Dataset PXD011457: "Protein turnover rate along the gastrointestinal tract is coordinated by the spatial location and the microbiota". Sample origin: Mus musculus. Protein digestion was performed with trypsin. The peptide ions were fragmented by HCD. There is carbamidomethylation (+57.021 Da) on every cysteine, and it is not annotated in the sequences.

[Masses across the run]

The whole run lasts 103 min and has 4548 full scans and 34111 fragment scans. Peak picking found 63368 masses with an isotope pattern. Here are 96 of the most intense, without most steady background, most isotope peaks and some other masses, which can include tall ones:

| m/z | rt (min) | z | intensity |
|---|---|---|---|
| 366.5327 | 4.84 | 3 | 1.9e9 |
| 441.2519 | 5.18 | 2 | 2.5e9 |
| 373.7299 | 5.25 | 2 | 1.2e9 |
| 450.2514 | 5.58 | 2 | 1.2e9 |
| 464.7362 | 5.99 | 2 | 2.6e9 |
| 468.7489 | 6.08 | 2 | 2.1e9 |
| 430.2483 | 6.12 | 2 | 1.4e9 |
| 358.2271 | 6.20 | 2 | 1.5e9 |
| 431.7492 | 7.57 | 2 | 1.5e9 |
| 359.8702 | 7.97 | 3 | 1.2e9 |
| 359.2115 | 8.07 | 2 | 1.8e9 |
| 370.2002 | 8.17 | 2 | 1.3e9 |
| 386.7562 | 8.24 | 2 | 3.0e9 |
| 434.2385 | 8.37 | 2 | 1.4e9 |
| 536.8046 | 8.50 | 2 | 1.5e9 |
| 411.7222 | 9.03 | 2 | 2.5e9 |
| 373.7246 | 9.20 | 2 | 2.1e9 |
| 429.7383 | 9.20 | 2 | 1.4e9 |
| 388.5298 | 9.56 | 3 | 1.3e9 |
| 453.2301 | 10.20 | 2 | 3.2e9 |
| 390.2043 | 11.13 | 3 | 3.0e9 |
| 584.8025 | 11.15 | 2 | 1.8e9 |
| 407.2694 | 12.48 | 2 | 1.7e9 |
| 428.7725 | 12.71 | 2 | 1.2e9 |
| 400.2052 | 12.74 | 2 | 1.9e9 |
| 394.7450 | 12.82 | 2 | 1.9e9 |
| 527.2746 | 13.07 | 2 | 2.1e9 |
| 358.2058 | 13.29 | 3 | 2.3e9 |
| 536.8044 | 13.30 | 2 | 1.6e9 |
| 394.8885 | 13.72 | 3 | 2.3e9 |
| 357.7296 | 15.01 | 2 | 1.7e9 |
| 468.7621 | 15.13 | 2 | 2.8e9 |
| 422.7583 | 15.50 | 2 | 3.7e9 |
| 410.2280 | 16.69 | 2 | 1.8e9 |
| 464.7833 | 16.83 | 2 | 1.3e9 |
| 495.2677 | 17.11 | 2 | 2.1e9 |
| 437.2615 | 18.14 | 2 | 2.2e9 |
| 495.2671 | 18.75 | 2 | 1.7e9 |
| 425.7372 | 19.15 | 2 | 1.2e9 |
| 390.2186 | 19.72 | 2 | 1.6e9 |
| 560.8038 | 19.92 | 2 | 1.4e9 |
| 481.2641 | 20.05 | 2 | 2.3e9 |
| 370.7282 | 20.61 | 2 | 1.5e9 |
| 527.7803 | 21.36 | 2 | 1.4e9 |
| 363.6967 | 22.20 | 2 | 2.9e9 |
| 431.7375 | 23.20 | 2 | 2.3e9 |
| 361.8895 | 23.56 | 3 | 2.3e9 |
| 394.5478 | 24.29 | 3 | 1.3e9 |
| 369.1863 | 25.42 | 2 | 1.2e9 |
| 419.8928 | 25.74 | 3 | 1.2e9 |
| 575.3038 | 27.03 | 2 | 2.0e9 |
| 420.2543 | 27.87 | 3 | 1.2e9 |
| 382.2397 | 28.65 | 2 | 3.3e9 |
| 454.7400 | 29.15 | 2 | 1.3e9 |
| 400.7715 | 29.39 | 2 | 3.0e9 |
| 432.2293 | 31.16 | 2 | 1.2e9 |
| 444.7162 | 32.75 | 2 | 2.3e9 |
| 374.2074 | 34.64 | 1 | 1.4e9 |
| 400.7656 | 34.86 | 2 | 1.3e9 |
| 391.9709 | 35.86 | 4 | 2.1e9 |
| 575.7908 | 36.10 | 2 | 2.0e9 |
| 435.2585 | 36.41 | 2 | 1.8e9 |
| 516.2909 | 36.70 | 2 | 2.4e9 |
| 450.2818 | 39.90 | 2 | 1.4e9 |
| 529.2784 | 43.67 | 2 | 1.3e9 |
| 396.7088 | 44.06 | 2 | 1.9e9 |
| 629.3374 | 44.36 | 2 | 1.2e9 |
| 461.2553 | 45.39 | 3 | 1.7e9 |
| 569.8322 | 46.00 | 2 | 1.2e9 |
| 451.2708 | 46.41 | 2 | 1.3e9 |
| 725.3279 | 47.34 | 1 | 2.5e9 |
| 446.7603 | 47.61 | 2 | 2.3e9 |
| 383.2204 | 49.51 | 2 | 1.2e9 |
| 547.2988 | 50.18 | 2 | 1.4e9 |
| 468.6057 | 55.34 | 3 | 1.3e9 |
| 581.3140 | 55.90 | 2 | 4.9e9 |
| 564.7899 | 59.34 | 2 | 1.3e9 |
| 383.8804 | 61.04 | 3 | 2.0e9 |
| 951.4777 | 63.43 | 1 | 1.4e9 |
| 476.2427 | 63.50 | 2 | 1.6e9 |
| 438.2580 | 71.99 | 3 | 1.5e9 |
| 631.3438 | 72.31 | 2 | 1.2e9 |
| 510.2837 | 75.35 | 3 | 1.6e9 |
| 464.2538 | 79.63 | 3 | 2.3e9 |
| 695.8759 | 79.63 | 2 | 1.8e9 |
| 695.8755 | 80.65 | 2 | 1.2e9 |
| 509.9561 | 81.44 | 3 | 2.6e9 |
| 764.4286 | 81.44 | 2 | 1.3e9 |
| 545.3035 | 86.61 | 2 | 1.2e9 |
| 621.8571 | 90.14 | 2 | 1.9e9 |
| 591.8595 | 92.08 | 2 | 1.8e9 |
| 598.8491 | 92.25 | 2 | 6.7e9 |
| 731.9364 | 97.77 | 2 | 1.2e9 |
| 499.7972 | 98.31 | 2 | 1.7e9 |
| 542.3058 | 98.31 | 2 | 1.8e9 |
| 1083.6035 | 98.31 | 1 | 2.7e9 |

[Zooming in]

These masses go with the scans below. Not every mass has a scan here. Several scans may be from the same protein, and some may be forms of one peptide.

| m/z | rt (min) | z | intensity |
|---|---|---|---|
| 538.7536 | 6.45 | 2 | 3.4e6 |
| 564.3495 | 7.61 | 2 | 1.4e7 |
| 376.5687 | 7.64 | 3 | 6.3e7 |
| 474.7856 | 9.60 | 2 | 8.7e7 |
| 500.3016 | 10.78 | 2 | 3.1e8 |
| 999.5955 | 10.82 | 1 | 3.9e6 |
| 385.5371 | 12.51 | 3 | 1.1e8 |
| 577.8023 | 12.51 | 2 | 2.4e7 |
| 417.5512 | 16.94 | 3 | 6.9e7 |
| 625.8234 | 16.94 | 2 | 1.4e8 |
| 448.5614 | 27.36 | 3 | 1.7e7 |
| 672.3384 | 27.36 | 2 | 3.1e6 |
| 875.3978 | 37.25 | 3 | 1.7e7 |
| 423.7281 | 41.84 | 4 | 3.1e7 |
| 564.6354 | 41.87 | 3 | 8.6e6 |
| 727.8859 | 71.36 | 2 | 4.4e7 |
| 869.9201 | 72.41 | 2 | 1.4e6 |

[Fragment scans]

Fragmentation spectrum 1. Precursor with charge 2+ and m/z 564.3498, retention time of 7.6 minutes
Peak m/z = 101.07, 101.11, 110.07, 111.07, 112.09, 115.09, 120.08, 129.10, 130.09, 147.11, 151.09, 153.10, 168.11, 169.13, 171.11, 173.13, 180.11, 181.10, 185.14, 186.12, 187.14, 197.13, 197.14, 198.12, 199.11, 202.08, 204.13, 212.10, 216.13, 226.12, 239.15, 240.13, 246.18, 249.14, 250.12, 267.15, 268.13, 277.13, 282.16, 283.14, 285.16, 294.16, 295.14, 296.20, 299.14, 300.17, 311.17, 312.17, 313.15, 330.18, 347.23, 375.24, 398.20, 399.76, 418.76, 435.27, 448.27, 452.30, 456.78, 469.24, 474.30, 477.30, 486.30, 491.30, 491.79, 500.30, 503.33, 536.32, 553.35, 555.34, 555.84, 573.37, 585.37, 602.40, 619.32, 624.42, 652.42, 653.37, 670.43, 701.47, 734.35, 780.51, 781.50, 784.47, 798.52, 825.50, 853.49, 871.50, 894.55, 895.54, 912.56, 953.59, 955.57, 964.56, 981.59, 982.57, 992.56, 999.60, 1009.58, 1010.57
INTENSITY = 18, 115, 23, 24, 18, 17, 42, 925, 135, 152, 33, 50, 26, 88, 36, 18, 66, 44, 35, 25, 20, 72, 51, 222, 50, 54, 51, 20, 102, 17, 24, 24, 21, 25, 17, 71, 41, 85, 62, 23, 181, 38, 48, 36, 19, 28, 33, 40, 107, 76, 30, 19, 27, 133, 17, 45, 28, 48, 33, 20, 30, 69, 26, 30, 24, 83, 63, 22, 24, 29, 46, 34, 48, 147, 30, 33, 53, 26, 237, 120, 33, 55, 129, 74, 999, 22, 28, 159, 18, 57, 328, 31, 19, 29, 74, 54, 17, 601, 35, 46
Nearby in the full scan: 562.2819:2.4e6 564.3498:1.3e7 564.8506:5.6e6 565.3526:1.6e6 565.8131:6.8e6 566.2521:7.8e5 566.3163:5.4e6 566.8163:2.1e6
Top hit: KSNPVVRTVK
Est. probability: 99%
From: NADH-cytochrome b5 reductase 3 (Cyb5r3, Q9DCN2)
Ions assigned:
147.11: y1
246.18: y2
347.23: y3
503.33: y4
602.40: y5
701.47: y6
798.52: y7
399.76: y7(2+)
912.56: y8
456.78: y8(2+)
999.60: y9
500.30: y9(2+)
216.13: b2
330.18: b3
981.59: b9
491.30: b9(2+)
129.10: y1-H2O
130.09: y1-NH3
486.30: y4-NH3
585.37: y5-NH3
780.51: y7-H2O
781.50: y7-NH3
894.55: y8-H2O
895.54: y8-NH3
448.27: y8-NH3(2+)
982.57: y9-NH3
491.79: y9-NH3(2+)
198.12: b2-H2O
199.11: b2-NH3
312.17: b3-H2O
313.15: b3-NH3
964.56: b9-NH3
101.11: a1
953.59: a9
555.34: precursor-H2O(2+)
555.84: precursor-NH3(2+)
169.13: internal PV-CO
197.13: internal PV
202.08: internal SN
212.10: internal NP
296.20: internal PVV
299.14: internal SNP
311.17: internal NPV
398.20: internal SNPV
452.30: internal PVVR
553.35: internal PVVRT
652.42: internal PVVRTV
112.09: imm(R-NH3)

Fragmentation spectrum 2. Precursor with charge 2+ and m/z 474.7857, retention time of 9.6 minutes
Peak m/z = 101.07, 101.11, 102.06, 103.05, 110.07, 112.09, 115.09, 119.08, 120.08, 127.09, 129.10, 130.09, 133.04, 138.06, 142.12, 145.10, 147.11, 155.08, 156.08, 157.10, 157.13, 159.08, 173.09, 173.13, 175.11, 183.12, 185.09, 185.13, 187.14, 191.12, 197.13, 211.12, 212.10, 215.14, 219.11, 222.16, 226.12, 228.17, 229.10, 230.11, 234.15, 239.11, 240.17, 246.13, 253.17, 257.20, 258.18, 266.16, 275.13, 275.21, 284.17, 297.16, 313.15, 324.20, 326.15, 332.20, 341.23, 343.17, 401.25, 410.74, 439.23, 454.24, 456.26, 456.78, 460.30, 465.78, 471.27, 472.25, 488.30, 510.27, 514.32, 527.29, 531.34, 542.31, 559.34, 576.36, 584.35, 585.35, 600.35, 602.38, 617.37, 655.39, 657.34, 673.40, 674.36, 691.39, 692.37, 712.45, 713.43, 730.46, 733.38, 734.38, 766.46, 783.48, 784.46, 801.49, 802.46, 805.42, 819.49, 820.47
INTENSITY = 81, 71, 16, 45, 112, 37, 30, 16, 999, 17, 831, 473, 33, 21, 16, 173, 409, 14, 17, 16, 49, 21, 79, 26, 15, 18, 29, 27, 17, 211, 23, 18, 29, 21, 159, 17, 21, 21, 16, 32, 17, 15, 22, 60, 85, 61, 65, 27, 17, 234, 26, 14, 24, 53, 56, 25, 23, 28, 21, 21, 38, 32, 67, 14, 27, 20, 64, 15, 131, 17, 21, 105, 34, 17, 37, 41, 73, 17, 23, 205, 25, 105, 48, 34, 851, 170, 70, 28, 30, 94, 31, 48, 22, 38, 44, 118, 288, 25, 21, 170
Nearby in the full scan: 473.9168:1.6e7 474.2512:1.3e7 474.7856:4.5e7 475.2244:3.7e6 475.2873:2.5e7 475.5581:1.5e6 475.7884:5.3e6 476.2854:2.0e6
Top hit: FAIRADKK
Est. probability: 99%
From: NADH-cytochrome b5 reductase 3 (Cyb5r3, Q9DCN2)
Ions assigned:
147.11: y1
275.21: y2
617.37: y5
730.46: y6
801.49: y7
401.25: y7(2+)
219.11: b2
332.20: b3
488.30: b4
559.34: b5
674.36: b6
802.46: b7
129.10: y1-H2O
130.09: y1-NH3
257.20: y2-H2O
258.18: y2-NH3
600.35: y5-NH3
712.45: y6-H2O
713.43: y6-NH3
783.48: y7-H2O
784.46: y7-NH3
471.27: b4-NH3
542.31: b5-NH3
657.34: b6-NH3
191.12: a2
460.30: a4
531.34: a5
465.78: precursor-H2O(2+)
157.13: internal AI-CO
185.13: internal AI
341.23: internal AIR
343.17: internal RAD
456.26: internal IRAD
101.11: imm(K)
112.09: imm(R-NH3)
120.08: imm(F)

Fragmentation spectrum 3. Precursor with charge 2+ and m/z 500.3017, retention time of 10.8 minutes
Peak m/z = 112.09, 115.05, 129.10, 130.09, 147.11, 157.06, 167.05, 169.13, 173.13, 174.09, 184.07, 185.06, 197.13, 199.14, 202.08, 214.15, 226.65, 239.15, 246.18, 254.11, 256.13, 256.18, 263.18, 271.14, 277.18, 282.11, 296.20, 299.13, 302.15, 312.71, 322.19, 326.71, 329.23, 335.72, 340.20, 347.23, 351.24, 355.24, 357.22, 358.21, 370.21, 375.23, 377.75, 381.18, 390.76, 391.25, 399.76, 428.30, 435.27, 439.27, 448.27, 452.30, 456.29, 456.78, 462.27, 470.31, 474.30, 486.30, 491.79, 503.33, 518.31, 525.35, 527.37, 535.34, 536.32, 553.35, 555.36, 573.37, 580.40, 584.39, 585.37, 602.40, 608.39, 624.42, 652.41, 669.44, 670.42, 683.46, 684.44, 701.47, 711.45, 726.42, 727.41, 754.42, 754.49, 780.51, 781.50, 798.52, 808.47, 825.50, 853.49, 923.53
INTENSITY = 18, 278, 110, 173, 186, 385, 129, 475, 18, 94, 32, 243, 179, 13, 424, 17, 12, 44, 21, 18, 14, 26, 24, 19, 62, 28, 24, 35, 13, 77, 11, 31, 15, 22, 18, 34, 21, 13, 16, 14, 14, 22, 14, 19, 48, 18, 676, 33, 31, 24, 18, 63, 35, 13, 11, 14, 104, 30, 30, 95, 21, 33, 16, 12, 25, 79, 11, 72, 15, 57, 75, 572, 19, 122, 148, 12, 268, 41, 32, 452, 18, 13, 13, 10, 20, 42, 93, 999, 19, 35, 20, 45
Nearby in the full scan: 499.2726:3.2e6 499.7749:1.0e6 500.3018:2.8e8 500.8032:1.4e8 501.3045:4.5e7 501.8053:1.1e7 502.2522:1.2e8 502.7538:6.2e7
Against scan 1, the neutral mass is about 128.10 Da lighter. Shared peaks include scan 1's y2, y3, y4, y5, y6, y7, y7(2+) and y8(2+). Shifted by that mass: that scan's b3 to 202.08 (b2 here), b9 to 853.49 (b8 here).
Top hit: SNPVVRTVK
Est. probability: 99%
From: NADH-cytochrome b5 reductase 3 (Cyb5r3, Q9DCN2)
Ions assigned:
147.11: y1
246.18: y2
347.23: y3
503.33: y4
602.40: y5
701.47: y6
351.24: y6(2+)
798.52: y7
399.76: y7(2+)
456.78: y8(2+)
202.08: b2
299.13: b3
754.42: b7
853.49: b8
129.10: y1-H2O
130.09: y1-NH3
486.30: y4-NH3
584.39: y5-H2O
585.37: y5-NH3
683.46: y6-H2O
684.44: y6-NH3
780.51: y7-H2O
781.50: y7-NH3
390.76: y7-H2O(2+)
391.25: y7-NH3(2+)
448.27: y8-NH3(2+)
184.07: b2-H2O
185.06: b2-NH3
282.11: b3-NH3
381.18: b4-NH3
174.09: a2
271.14: a3
726.42: a7
825.50: a8
491.79: precursor-NH3(2+)
169.13: internal PV-CO
197.13: internal PV
199.14: internal VV
256.18: internal VR
296.20: internal PVV
355.24: internal VVR
357.22: internal VRT
452.30: internal PVVR
456.29: internal VVRT
553.35: internal PVVRT
652.41: internal PVVRTV
112.09: imm(R-NH3)

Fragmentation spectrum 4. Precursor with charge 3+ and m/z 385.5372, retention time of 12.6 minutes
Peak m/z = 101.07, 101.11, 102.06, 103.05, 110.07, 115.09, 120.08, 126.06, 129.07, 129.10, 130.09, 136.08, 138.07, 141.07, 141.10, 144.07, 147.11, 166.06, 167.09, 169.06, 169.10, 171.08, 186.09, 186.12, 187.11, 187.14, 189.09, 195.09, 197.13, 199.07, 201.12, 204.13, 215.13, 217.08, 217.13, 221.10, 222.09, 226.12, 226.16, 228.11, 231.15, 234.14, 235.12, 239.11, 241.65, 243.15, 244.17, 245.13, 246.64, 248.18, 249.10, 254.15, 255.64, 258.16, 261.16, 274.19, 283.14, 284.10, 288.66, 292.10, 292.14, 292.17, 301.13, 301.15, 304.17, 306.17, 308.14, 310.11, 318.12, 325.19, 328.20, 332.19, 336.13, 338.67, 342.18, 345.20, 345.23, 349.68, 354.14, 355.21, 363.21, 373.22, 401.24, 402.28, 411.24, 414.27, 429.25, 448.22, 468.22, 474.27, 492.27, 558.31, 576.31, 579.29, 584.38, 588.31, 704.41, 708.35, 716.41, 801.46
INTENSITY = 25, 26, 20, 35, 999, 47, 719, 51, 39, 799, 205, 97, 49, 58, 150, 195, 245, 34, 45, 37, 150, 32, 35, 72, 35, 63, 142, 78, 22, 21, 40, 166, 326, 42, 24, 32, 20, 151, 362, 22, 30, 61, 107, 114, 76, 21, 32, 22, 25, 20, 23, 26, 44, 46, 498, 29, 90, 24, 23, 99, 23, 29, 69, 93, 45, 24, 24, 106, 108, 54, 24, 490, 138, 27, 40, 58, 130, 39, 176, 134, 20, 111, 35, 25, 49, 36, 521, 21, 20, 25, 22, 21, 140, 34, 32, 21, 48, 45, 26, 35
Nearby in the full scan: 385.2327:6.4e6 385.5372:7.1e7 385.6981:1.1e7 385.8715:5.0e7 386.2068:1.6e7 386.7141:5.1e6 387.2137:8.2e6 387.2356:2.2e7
Top hit: DTHPKFPAGGK
Est. probability: 99%
From: NADH-cytochrome b5 reductase 3 (Cyb5r3, Q9DCN2)
Ions assigned:
147.11: y1
204.13: y2
261.16: y3
332.19: y4
429.25: y5
215.13: y5(2+)
576.31: y6
288.66: y6(2+)
704.41: y7
801.46: y8
401.24: y8(2+)
217.08: b2
354.14: b3
579.29: b5
129.10: y1-H2O
130.09: y1-NH3
186.12: y2-H2O
187.11: y2-NH3
243.15: y3-H2O
199.07: b2-H2O
336.13: b3-H2O
708.35: b6-H2O
189.09: a2
101.07: internal AG-CO
129.07: internal AG
141.10: internal PA-CO
169.10: internal PA
186.09: internal AGG
217.13: internal FP-CO
221.10: internal TH-H2O
226.12: internal PAG
226.16: internal PK
235.12: internal HP
239.11: internal TH
245.13: internal FP
283.14: internal PAGG
363.21: internal HPK
373.22: internal PKF
101.11: imm(K)
110.07: imm(H)
120.08: imm(F)

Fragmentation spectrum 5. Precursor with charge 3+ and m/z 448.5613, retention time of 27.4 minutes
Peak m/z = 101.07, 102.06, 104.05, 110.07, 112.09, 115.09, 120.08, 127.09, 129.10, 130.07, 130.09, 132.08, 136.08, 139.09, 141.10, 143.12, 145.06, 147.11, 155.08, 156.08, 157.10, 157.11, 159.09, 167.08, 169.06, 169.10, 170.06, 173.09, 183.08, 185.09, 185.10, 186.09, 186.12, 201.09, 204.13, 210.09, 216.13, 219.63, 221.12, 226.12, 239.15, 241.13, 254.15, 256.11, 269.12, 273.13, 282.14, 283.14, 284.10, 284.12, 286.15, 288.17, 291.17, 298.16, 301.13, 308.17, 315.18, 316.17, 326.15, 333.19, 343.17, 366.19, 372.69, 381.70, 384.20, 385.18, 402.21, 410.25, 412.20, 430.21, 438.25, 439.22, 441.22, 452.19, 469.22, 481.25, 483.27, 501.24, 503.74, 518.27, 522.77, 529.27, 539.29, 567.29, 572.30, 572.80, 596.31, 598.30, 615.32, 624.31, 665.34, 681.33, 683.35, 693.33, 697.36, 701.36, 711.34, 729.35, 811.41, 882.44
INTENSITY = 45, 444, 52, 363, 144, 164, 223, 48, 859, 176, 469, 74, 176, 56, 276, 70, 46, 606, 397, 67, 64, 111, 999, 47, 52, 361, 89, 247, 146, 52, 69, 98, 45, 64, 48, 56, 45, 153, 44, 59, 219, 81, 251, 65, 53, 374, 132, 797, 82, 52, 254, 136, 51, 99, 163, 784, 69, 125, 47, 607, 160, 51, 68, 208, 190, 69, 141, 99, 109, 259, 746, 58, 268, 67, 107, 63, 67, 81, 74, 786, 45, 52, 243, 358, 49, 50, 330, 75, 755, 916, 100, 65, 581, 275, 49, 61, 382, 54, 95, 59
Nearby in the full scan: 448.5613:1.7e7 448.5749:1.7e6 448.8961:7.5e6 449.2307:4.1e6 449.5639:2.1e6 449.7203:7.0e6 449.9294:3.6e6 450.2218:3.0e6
Top hit: EAVREGSPANWK
Est. probability: 99%
From: Actin-like protein 6A (Actl6a, Q9Z2N8)
Ions assigned:
147.11: y1
333.19: y2
518.27: y4
615.32: y5
308.17: y5(2+)
522.77: y9(2+)
572.30: y10(2+)
201.09: b2
729.35: b7
129.10: y1-H2O
130.09: y1-NH3
315.18: y2-H2O
316.17: y2-NH3
430.21: y3-NH3
501.24: y4-NH3
598.30: y5-NH3
183.08: b2-H2O
282.14: b3-H2O
438.25: b4-H2O
219.63: b4-H2O(2+)
567.29: b5-H2O
624.31: b6-H2O
711.34: b7-H2O
102.06: a1
173.09: a2
701.36: a7
141.10: internal PA-CO
145.06: internal GS
157.10: internal SP-CO
167.08: internal SP-H2O
169.10: internal PA
185.09: internal SP
186.09: internal AN
273.13: internal NW-CO
283.14: internal PAN
286.15: internal RE
301.13: internal NW
343.17: internal REG
469.22: internal PANW
112.09: imm(R-NH3)
159.09: imm(W)
572.80: y10(2+) isotope

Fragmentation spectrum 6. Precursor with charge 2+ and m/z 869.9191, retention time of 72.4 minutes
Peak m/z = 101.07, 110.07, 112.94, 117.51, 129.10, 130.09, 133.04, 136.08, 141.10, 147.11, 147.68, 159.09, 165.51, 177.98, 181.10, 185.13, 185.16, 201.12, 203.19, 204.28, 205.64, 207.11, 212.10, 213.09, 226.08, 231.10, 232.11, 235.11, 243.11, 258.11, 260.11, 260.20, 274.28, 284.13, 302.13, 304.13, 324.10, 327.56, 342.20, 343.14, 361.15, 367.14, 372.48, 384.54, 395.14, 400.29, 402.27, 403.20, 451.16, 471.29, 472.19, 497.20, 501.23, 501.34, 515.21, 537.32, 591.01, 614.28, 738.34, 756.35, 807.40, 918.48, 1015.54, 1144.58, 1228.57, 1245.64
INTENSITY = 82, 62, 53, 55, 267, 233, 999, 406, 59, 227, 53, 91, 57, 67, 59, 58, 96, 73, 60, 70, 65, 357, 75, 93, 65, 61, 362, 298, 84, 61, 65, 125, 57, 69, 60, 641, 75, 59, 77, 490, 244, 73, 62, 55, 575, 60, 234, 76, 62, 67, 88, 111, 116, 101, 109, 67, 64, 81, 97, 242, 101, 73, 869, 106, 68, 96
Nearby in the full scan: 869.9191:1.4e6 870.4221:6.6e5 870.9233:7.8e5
Top hit: AYCVTEPSAGSDVAAIK
Est. probability: 99%
From: Medium-chain specific acyl-CoA dehydrogenase, mitochondrial (Acadm, P45952)
Ions assigned:
147.11: y1
260.20: y2
402.27: y4
501.34: y5
1015.54: y11
1144.58: y12
1245.64: y13
235.11: b2
395.14: b3
129.10: y1-H2O
130.09: y1-NH3
207.11: a2
367.14: a3
284.13: internal SDV-H2O
302.13: internal SDV
343.14: internal CVT-H2O
361.15: internal CVT
515.21: internal PSAGSD
133.04: imm(C(cam))
136.08: imm(Y)

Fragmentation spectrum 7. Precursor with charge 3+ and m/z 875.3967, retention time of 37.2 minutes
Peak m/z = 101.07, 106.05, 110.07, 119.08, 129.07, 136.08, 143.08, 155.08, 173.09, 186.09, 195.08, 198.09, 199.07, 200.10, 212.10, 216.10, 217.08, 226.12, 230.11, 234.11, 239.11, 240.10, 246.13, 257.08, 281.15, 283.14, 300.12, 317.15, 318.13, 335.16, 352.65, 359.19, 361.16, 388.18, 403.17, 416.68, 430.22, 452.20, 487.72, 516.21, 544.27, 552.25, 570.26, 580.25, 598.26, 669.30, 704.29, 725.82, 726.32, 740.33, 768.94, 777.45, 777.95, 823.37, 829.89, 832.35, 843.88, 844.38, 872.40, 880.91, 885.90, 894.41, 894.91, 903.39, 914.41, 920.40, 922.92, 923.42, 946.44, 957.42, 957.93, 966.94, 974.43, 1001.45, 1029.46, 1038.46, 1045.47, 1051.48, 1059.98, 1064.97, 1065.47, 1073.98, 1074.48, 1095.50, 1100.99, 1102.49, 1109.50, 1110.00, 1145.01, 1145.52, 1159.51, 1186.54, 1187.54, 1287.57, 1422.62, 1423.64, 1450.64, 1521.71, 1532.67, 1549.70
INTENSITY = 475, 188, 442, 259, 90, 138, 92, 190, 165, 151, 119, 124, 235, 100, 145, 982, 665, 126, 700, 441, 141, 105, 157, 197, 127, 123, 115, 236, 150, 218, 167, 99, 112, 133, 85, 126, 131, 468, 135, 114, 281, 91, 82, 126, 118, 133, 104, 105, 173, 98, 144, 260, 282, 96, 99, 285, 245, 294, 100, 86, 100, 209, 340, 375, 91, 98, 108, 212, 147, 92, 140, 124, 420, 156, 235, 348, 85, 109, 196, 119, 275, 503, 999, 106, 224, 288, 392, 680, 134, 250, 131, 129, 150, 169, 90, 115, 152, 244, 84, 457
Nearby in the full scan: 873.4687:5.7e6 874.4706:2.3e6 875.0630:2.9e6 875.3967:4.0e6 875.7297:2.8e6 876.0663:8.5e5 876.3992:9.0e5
Top hit: unidentified

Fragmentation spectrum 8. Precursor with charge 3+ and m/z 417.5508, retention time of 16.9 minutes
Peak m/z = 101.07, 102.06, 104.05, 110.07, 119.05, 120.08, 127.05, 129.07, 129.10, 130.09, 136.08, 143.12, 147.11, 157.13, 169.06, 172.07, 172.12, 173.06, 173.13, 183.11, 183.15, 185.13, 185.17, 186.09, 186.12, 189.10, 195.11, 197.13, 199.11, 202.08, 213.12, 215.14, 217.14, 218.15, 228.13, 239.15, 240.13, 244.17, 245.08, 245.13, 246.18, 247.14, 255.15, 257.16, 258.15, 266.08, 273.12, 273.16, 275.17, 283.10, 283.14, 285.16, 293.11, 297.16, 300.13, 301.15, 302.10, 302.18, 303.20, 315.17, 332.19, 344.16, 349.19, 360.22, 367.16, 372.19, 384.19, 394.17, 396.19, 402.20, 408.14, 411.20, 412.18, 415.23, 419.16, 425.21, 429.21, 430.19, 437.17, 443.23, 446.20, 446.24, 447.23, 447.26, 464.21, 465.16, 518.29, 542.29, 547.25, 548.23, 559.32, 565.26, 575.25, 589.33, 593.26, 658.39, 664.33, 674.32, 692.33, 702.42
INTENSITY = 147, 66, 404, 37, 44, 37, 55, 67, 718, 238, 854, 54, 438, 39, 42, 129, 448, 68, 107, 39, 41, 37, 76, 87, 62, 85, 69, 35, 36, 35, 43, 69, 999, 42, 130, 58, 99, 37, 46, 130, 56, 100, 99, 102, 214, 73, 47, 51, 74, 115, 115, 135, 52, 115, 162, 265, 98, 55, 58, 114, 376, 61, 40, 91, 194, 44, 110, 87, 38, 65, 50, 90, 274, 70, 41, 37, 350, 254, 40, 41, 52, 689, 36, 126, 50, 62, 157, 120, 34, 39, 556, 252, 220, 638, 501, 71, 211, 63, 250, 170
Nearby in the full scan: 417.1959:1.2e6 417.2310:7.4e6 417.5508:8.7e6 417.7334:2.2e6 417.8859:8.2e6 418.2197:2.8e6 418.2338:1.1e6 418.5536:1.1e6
Top hit: KGDEYVINGQK
Est. probability: 99%
From: Medium-chain specific acyl-CoA dehydrogenase, mitochondrial (Acadm, P45952)
Ions assigned:
147.11: y1
275.17: y2
332.19: y3
446.24: y4
559.32: y5
658.39: y6
186.12: b2
301.15: b3
430.19: b4
593.26: b5
692.33: b6
129.10: y1-H2O
130.09: y1-NH3
257.16: y2-H2O
258.15: y2-NH3
315.17: y3-NH3
429.21: y4-NH3
542.29: y5-NH3
283.14: b3-H2O
412.18: b4-H2O
575.25: b5-H2O
674.32: b6-H2O
273.16: a3
402.20: a4
565.26: a5
664.33: a6
172.07: internal NG
173.06: internal GD
186.09: internal GQ
228.13: internal IN
245.08: internal DE
285.16: internal ING
293.11: internal EY
300.13: internal NGQ
302.10: internal GDE
408.14: internal DEY
465.16: internal GDEY
101.07: imm(Q)
102.06: imm(E)
136.08: imm(Y)

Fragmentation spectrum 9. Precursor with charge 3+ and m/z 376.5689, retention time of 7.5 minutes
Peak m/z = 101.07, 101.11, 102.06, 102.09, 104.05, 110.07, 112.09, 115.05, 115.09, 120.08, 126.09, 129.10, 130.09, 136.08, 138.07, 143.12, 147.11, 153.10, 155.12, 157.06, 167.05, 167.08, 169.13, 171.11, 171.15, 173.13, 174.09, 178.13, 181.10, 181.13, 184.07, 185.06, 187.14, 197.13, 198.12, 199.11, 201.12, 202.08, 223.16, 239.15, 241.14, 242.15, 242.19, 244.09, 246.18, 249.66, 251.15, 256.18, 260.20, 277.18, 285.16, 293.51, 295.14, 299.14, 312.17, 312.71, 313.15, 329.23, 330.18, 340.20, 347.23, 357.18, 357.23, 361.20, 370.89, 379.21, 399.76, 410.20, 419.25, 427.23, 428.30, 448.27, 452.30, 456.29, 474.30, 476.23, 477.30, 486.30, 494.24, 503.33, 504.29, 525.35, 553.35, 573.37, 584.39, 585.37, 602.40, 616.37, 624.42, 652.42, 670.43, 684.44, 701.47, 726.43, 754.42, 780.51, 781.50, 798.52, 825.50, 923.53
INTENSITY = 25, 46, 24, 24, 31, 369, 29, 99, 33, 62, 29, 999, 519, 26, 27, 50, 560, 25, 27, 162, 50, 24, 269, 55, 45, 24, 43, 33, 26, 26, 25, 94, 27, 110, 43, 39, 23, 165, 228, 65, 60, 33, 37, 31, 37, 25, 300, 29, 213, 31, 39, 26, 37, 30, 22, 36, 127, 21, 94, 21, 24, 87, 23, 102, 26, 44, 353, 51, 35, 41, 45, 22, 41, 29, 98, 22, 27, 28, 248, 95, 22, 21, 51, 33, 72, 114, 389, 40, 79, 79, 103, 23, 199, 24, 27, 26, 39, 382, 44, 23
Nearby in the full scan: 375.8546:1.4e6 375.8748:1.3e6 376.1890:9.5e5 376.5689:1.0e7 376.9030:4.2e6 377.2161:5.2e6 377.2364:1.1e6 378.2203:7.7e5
The same neutral mass as scan 1, in a different charge state and at about the same time. Recurring here: scan 1's y1, y2, y3, y4, y5, y6, y7 and y7(2+).
Top hit: KSNPVVRTVK
Est. probability: 99%
From: NADH-cytochrome b5 reductase 3 (Cyb5r3, Q9DCN2)
Ions assigned:
147.11: y1
246.18: y2
347.23: y3
503.33: y4
602.40: y5
701.47: y6
798.52: y7
399.76: y7(2+)
330.18: b3
427.23: b4
129.10: y1-H2O
130.09: y1-NH3
486.30: y4-NH3
584.39: y5-H2O
585.37: y5-NH3
684.44: y6-NH3
780.51: y7-H2O
781.50: y7-NH3
448.27: y8-NH3(2+)
198.12: b2-H2O
199.11: b2-NH3
312.17: b3-H2O
313.15: b3-NH3
410.20: b4-NH3
101.11: a1
370.89: precursor-NH3(3+)
299.14: internal SNP
357.23: internal VRT
452.30: internal PVVR
456.29: internal VVRT
553.35: internal PVVRT
652.42: internal PVVRTV
112.09: imm(R-NH3)

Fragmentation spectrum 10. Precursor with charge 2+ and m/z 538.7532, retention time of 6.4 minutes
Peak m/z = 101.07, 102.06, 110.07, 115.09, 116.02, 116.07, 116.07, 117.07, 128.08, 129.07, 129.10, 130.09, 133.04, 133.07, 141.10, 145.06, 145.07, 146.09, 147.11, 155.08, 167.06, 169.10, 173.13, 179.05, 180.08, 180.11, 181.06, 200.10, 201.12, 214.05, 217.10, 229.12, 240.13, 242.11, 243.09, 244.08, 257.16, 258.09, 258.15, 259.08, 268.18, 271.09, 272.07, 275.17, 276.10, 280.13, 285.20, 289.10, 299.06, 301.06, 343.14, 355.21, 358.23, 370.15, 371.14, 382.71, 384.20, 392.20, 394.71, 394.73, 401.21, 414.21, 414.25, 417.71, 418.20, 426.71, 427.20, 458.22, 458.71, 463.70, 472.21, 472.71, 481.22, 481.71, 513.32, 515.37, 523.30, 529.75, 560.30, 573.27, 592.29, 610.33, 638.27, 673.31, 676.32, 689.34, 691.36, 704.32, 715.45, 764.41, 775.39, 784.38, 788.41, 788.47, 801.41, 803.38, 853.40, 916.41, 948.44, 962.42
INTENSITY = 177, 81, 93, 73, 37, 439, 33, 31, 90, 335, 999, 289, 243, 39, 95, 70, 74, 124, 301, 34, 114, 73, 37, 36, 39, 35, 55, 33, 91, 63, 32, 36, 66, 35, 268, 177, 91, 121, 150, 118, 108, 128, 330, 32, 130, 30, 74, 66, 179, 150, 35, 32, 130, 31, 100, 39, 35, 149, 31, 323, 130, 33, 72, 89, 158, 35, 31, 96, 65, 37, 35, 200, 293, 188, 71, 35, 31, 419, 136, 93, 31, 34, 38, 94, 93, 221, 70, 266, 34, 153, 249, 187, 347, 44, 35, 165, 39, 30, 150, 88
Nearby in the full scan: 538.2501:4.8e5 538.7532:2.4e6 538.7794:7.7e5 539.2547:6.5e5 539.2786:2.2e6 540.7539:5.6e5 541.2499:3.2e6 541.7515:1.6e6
Top hit: QCVERKCP
Est. probability: 99%
From: Actin-like protein 6A (Actl6a, Q9Z2N8) (or a close relative)
Ions assigned:
116.07: y1
276.10: y2
560.30: y4
689.34: y5
788.41: y6
394.71: y6(2+)
948.44: y7
289.10: b2
673.31: b5
801.41: b6
401.21: b6(2+)
481.22: b7(2+)
258.09: y2-H2O
271.09: b2-H2O
272.07: b2-NH3
370.15: b3-H2O
371.14: b3-NH3
784.38: b6-NH3
392.20: b6-H2O(2+)
472.21: b7-H2O(2+)
472.71: b7-NH3(2+)
101.07: a1
529.75: precursor-H2O(2+)
414.25: internal ERK
513.32: internal VERK
102.06: imm(E)
133.04: imm(C(cam))

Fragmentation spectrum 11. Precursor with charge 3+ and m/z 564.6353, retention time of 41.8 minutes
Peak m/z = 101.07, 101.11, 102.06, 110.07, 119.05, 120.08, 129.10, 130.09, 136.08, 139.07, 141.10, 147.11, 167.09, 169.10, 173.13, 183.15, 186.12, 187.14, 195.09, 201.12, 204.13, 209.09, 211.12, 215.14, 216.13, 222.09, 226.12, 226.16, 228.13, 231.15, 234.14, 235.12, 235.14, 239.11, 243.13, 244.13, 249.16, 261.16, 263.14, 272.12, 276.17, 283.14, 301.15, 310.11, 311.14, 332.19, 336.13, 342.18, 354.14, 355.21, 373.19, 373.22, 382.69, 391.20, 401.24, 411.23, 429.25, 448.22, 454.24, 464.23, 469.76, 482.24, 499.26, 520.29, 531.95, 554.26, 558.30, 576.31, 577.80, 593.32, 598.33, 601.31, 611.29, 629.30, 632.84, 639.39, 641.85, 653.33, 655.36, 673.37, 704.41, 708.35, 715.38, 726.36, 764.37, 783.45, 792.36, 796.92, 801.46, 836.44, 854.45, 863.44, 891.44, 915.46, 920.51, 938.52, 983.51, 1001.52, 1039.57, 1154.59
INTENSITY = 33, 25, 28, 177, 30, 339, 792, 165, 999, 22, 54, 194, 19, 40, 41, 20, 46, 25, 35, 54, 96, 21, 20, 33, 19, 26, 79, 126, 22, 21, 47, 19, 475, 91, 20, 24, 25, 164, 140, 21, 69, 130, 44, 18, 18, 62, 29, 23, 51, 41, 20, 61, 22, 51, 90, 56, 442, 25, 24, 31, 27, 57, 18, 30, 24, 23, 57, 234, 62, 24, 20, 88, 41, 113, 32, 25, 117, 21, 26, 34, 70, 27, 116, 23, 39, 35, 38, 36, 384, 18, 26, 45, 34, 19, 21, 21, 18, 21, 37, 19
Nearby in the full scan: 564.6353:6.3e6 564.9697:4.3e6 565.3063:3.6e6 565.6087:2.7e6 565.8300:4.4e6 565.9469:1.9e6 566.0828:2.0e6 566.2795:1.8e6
Against scan 4, this peptide measures about 537.29 Da heavier. Recurring here: that scan's y2, y3, y4, y5, y6, y7, y8 and y8(2+). Shifted by that mass: scan 4's b3 to 891.44 (b7 here).
Top hit: VYFKDTHPKFPAGGK
Est. probability: 99%
From: NADH-cytochrome b5 reductase 3 (Cyb5r3, Q9DCN2)
Ions assigned:
147.11: y1
204.13: y2
261.16: y3
332.19: y4
429.25: y5
576.31: y6
704.41: y7
801.46: y8
401.24: y8(2+)
938.52: y9
469.76: y9(2+)
1039.57: y10
520.29: y10(2+)
1154.59: y11
577.80: y11(2+)
641.85: y12(2+)
715.38: y13(2+)
796.92: y14(2+)
263.14: b2
653.33: b5
891.44: b7
129.10: y1-H2O
130.09: y1-NH3
186.12: y2-H2O
244.13: y3-NH3
632.84: y12-H2O(2+)
235.14: a2
863.44: a7
141.10: internal PA-CO
169.10: internal PA
211.12: internal TH-CO
226.12: internal PAG
226.16: internal PK
235.12: internal HP
239.11: internal TH
276.17: internal FK
283.14: internal YF-CO
311.14: internal YF
336.13: internal DTH-H2O
354.14: internal DTH
373.19: internal FPAG
373.22: internal PKF
391.20: internal FKD
482.24: internal KDTH
554.26: internal YFKD
598.33: internal PKFPAG
101.11: imm(K)
110.07: imm(H)
120.08: imm(F)
136.08: imm(Y)

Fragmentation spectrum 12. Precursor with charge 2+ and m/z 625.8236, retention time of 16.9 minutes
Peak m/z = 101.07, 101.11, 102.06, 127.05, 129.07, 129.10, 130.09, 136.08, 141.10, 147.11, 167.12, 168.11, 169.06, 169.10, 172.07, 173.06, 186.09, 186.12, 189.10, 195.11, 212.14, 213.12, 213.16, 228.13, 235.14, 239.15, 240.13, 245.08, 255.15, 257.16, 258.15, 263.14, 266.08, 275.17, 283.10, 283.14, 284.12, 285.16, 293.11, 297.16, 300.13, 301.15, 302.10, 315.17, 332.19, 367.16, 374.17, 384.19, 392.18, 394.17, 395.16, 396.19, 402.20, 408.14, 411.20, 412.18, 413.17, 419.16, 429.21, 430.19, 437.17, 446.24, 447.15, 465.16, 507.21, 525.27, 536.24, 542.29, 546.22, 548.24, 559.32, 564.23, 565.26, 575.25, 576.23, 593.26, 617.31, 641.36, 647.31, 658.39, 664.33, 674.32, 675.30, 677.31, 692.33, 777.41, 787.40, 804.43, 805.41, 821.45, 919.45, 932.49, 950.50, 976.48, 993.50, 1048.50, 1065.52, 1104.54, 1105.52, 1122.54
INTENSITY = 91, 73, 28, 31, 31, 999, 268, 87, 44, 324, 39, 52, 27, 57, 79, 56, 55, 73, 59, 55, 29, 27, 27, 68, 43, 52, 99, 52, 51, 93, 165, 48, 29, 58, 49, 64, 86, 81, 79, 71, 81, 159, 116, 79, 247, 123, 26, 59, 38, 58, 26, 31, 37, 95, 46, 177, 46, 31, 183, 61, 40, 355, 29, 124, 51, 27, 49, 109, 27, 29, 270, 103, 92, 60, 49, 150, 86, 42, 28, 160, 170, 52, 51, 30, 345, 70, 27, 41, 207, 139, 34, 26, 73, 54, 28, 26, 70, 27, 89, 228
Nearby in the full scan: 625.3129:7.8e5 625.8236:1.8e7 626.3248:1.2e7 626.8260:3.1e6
Same neutral mass as scan 8, at another charge and at about the same time. The peaks in common include that scan's b5, b6, y1, y2, y3, y4, y5 and y6.
Top hit: KGDEYVINGQK
Est. probability: 99%
From: Medium-chain specific acyl-CoA dehydrogenase, mitochondrial (Acadm, P45952)
Ions assigned:
147.11: y1
275.17: y2
332.19: y3
446.24: y4
559.32: y5
658.39: y6
821.45: y7
950.50: y8
1065.52: y9
1122.54: y10
186.12: b2
301.15: b3
430.19: b4
593.26: b5
692.33: b6
805.41: b7
919.45: b8
976.48: b9
1104.54: b10
129.10: y1-H2O
130.09: y1-NH3
257.16: y2-H2O
258.15: y2-NH3
315.17: y3-NH3
429.21: y4-NH3
542.29: y5-NH3
641.36: y6-NH3
804.43: y7-NH3
932.49: y8-H2O
1048.50: y9-NH3
1105.52: y10-NH3
168.11: b2-H2O
169.10: b2-NH3
283.14: b3-H2O
284.12: b3-NH3
412.18: b4-H2O
413.17: b4-NH3
575.25: b5-H2O
576.23: b5-NH3
674.32: b6-H2O
675.30: b6-NH3
787.40: b7-H2O
101.11: a1
402.20: a4
565.26: a5
664.33: a6
777.41: a7
617.31: precursor-NH3(2+)
172.07: internal NG
173.06: internal GD
186.09: internal GQ
213.16: internal VI
228.13: internal IN
235.14: internal YV-CO
245.08: internal DE
263.14: internal YV
285.16: internal ING
293.11: internal EY
300.13: internal NGQ
302.10: internal GDE
374.17: internal EYV-H2O
392.18: internal EYV
408.14: internal DEY
465.16: internal GDEY
507.21: internal DEYV
101.07: imm(Q)
102.06: imm(E)
136.08: imm(Y)

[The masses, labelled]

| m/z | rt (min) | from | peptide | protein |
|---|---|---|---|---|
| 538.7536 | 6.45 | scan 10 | QCVERKCP | Actl6a (or a close relative) |
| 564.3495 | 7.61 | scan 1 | KSNPVVRTVK | Cyb5r3 |
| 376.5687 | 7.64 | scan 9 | KSNPVVRTVK | Cyb5r3 |
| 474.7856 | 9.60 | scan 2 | FAIRADKK | Cyb5r3 |
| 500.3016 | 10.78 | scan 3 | SNPVVRTVK | Cyb5r3 |
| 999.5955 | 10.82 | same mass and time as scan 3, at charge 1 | SNPVVRTVK | Cyb5r3 |
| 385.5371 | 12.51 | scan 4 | DTHPKFPAGGK | Cyb5r3 |
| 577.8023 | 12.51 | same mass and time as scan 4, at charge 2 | DTHPKFPAGGK | Cyb5r3 |
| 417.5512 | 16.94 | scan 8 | KGDEYVINGQK | Acadm |
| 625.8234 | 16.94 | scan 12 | KGDEYVINGQK | Acadm |
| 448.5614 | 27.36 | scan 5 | EAVREGSPANWK | Actl6a |
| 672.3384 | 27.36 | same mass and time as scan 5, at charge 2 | EAVREGSPANWK | Actl6a |
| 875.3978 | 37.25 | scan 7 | unknown | - |
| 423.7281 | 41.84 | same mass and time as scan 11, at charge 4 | VYFKDTHPKFPAGGK | Cyb5r3 |
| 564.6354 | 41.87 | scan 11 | VYFKDTHPKFPAGGK | Cyb5r3 |
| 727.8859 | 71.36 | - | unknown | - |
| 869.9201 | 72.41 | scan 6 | AYCVTEPSAGSDVAAIK | Acadm |

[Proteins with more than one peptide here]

- Scans 1, 2, 3, 4, 9 and 11: 5 peptides of NADH-cytochrome b5 reductase 3 (Cyb5r3, Q9DCN2). These scans cover residues 112-126 and 157-173 of its 301 residues.
- Scans 5 and 10: 2 peptides of Actin-like protein 6A (Actl6a, Q9Z2N8). These scans cover residues 227-238 and 422-429 of its 429 residues. 1 of the peptides could also come from a close relative.
- Scans 6, 8 and 12: 2 peptides of Medium-chain specific acyl-CoA dehydrogenase, mitochondrial (Acadm, P45952). These scans cover residues 157-173 and 179-189 of its 421 residues.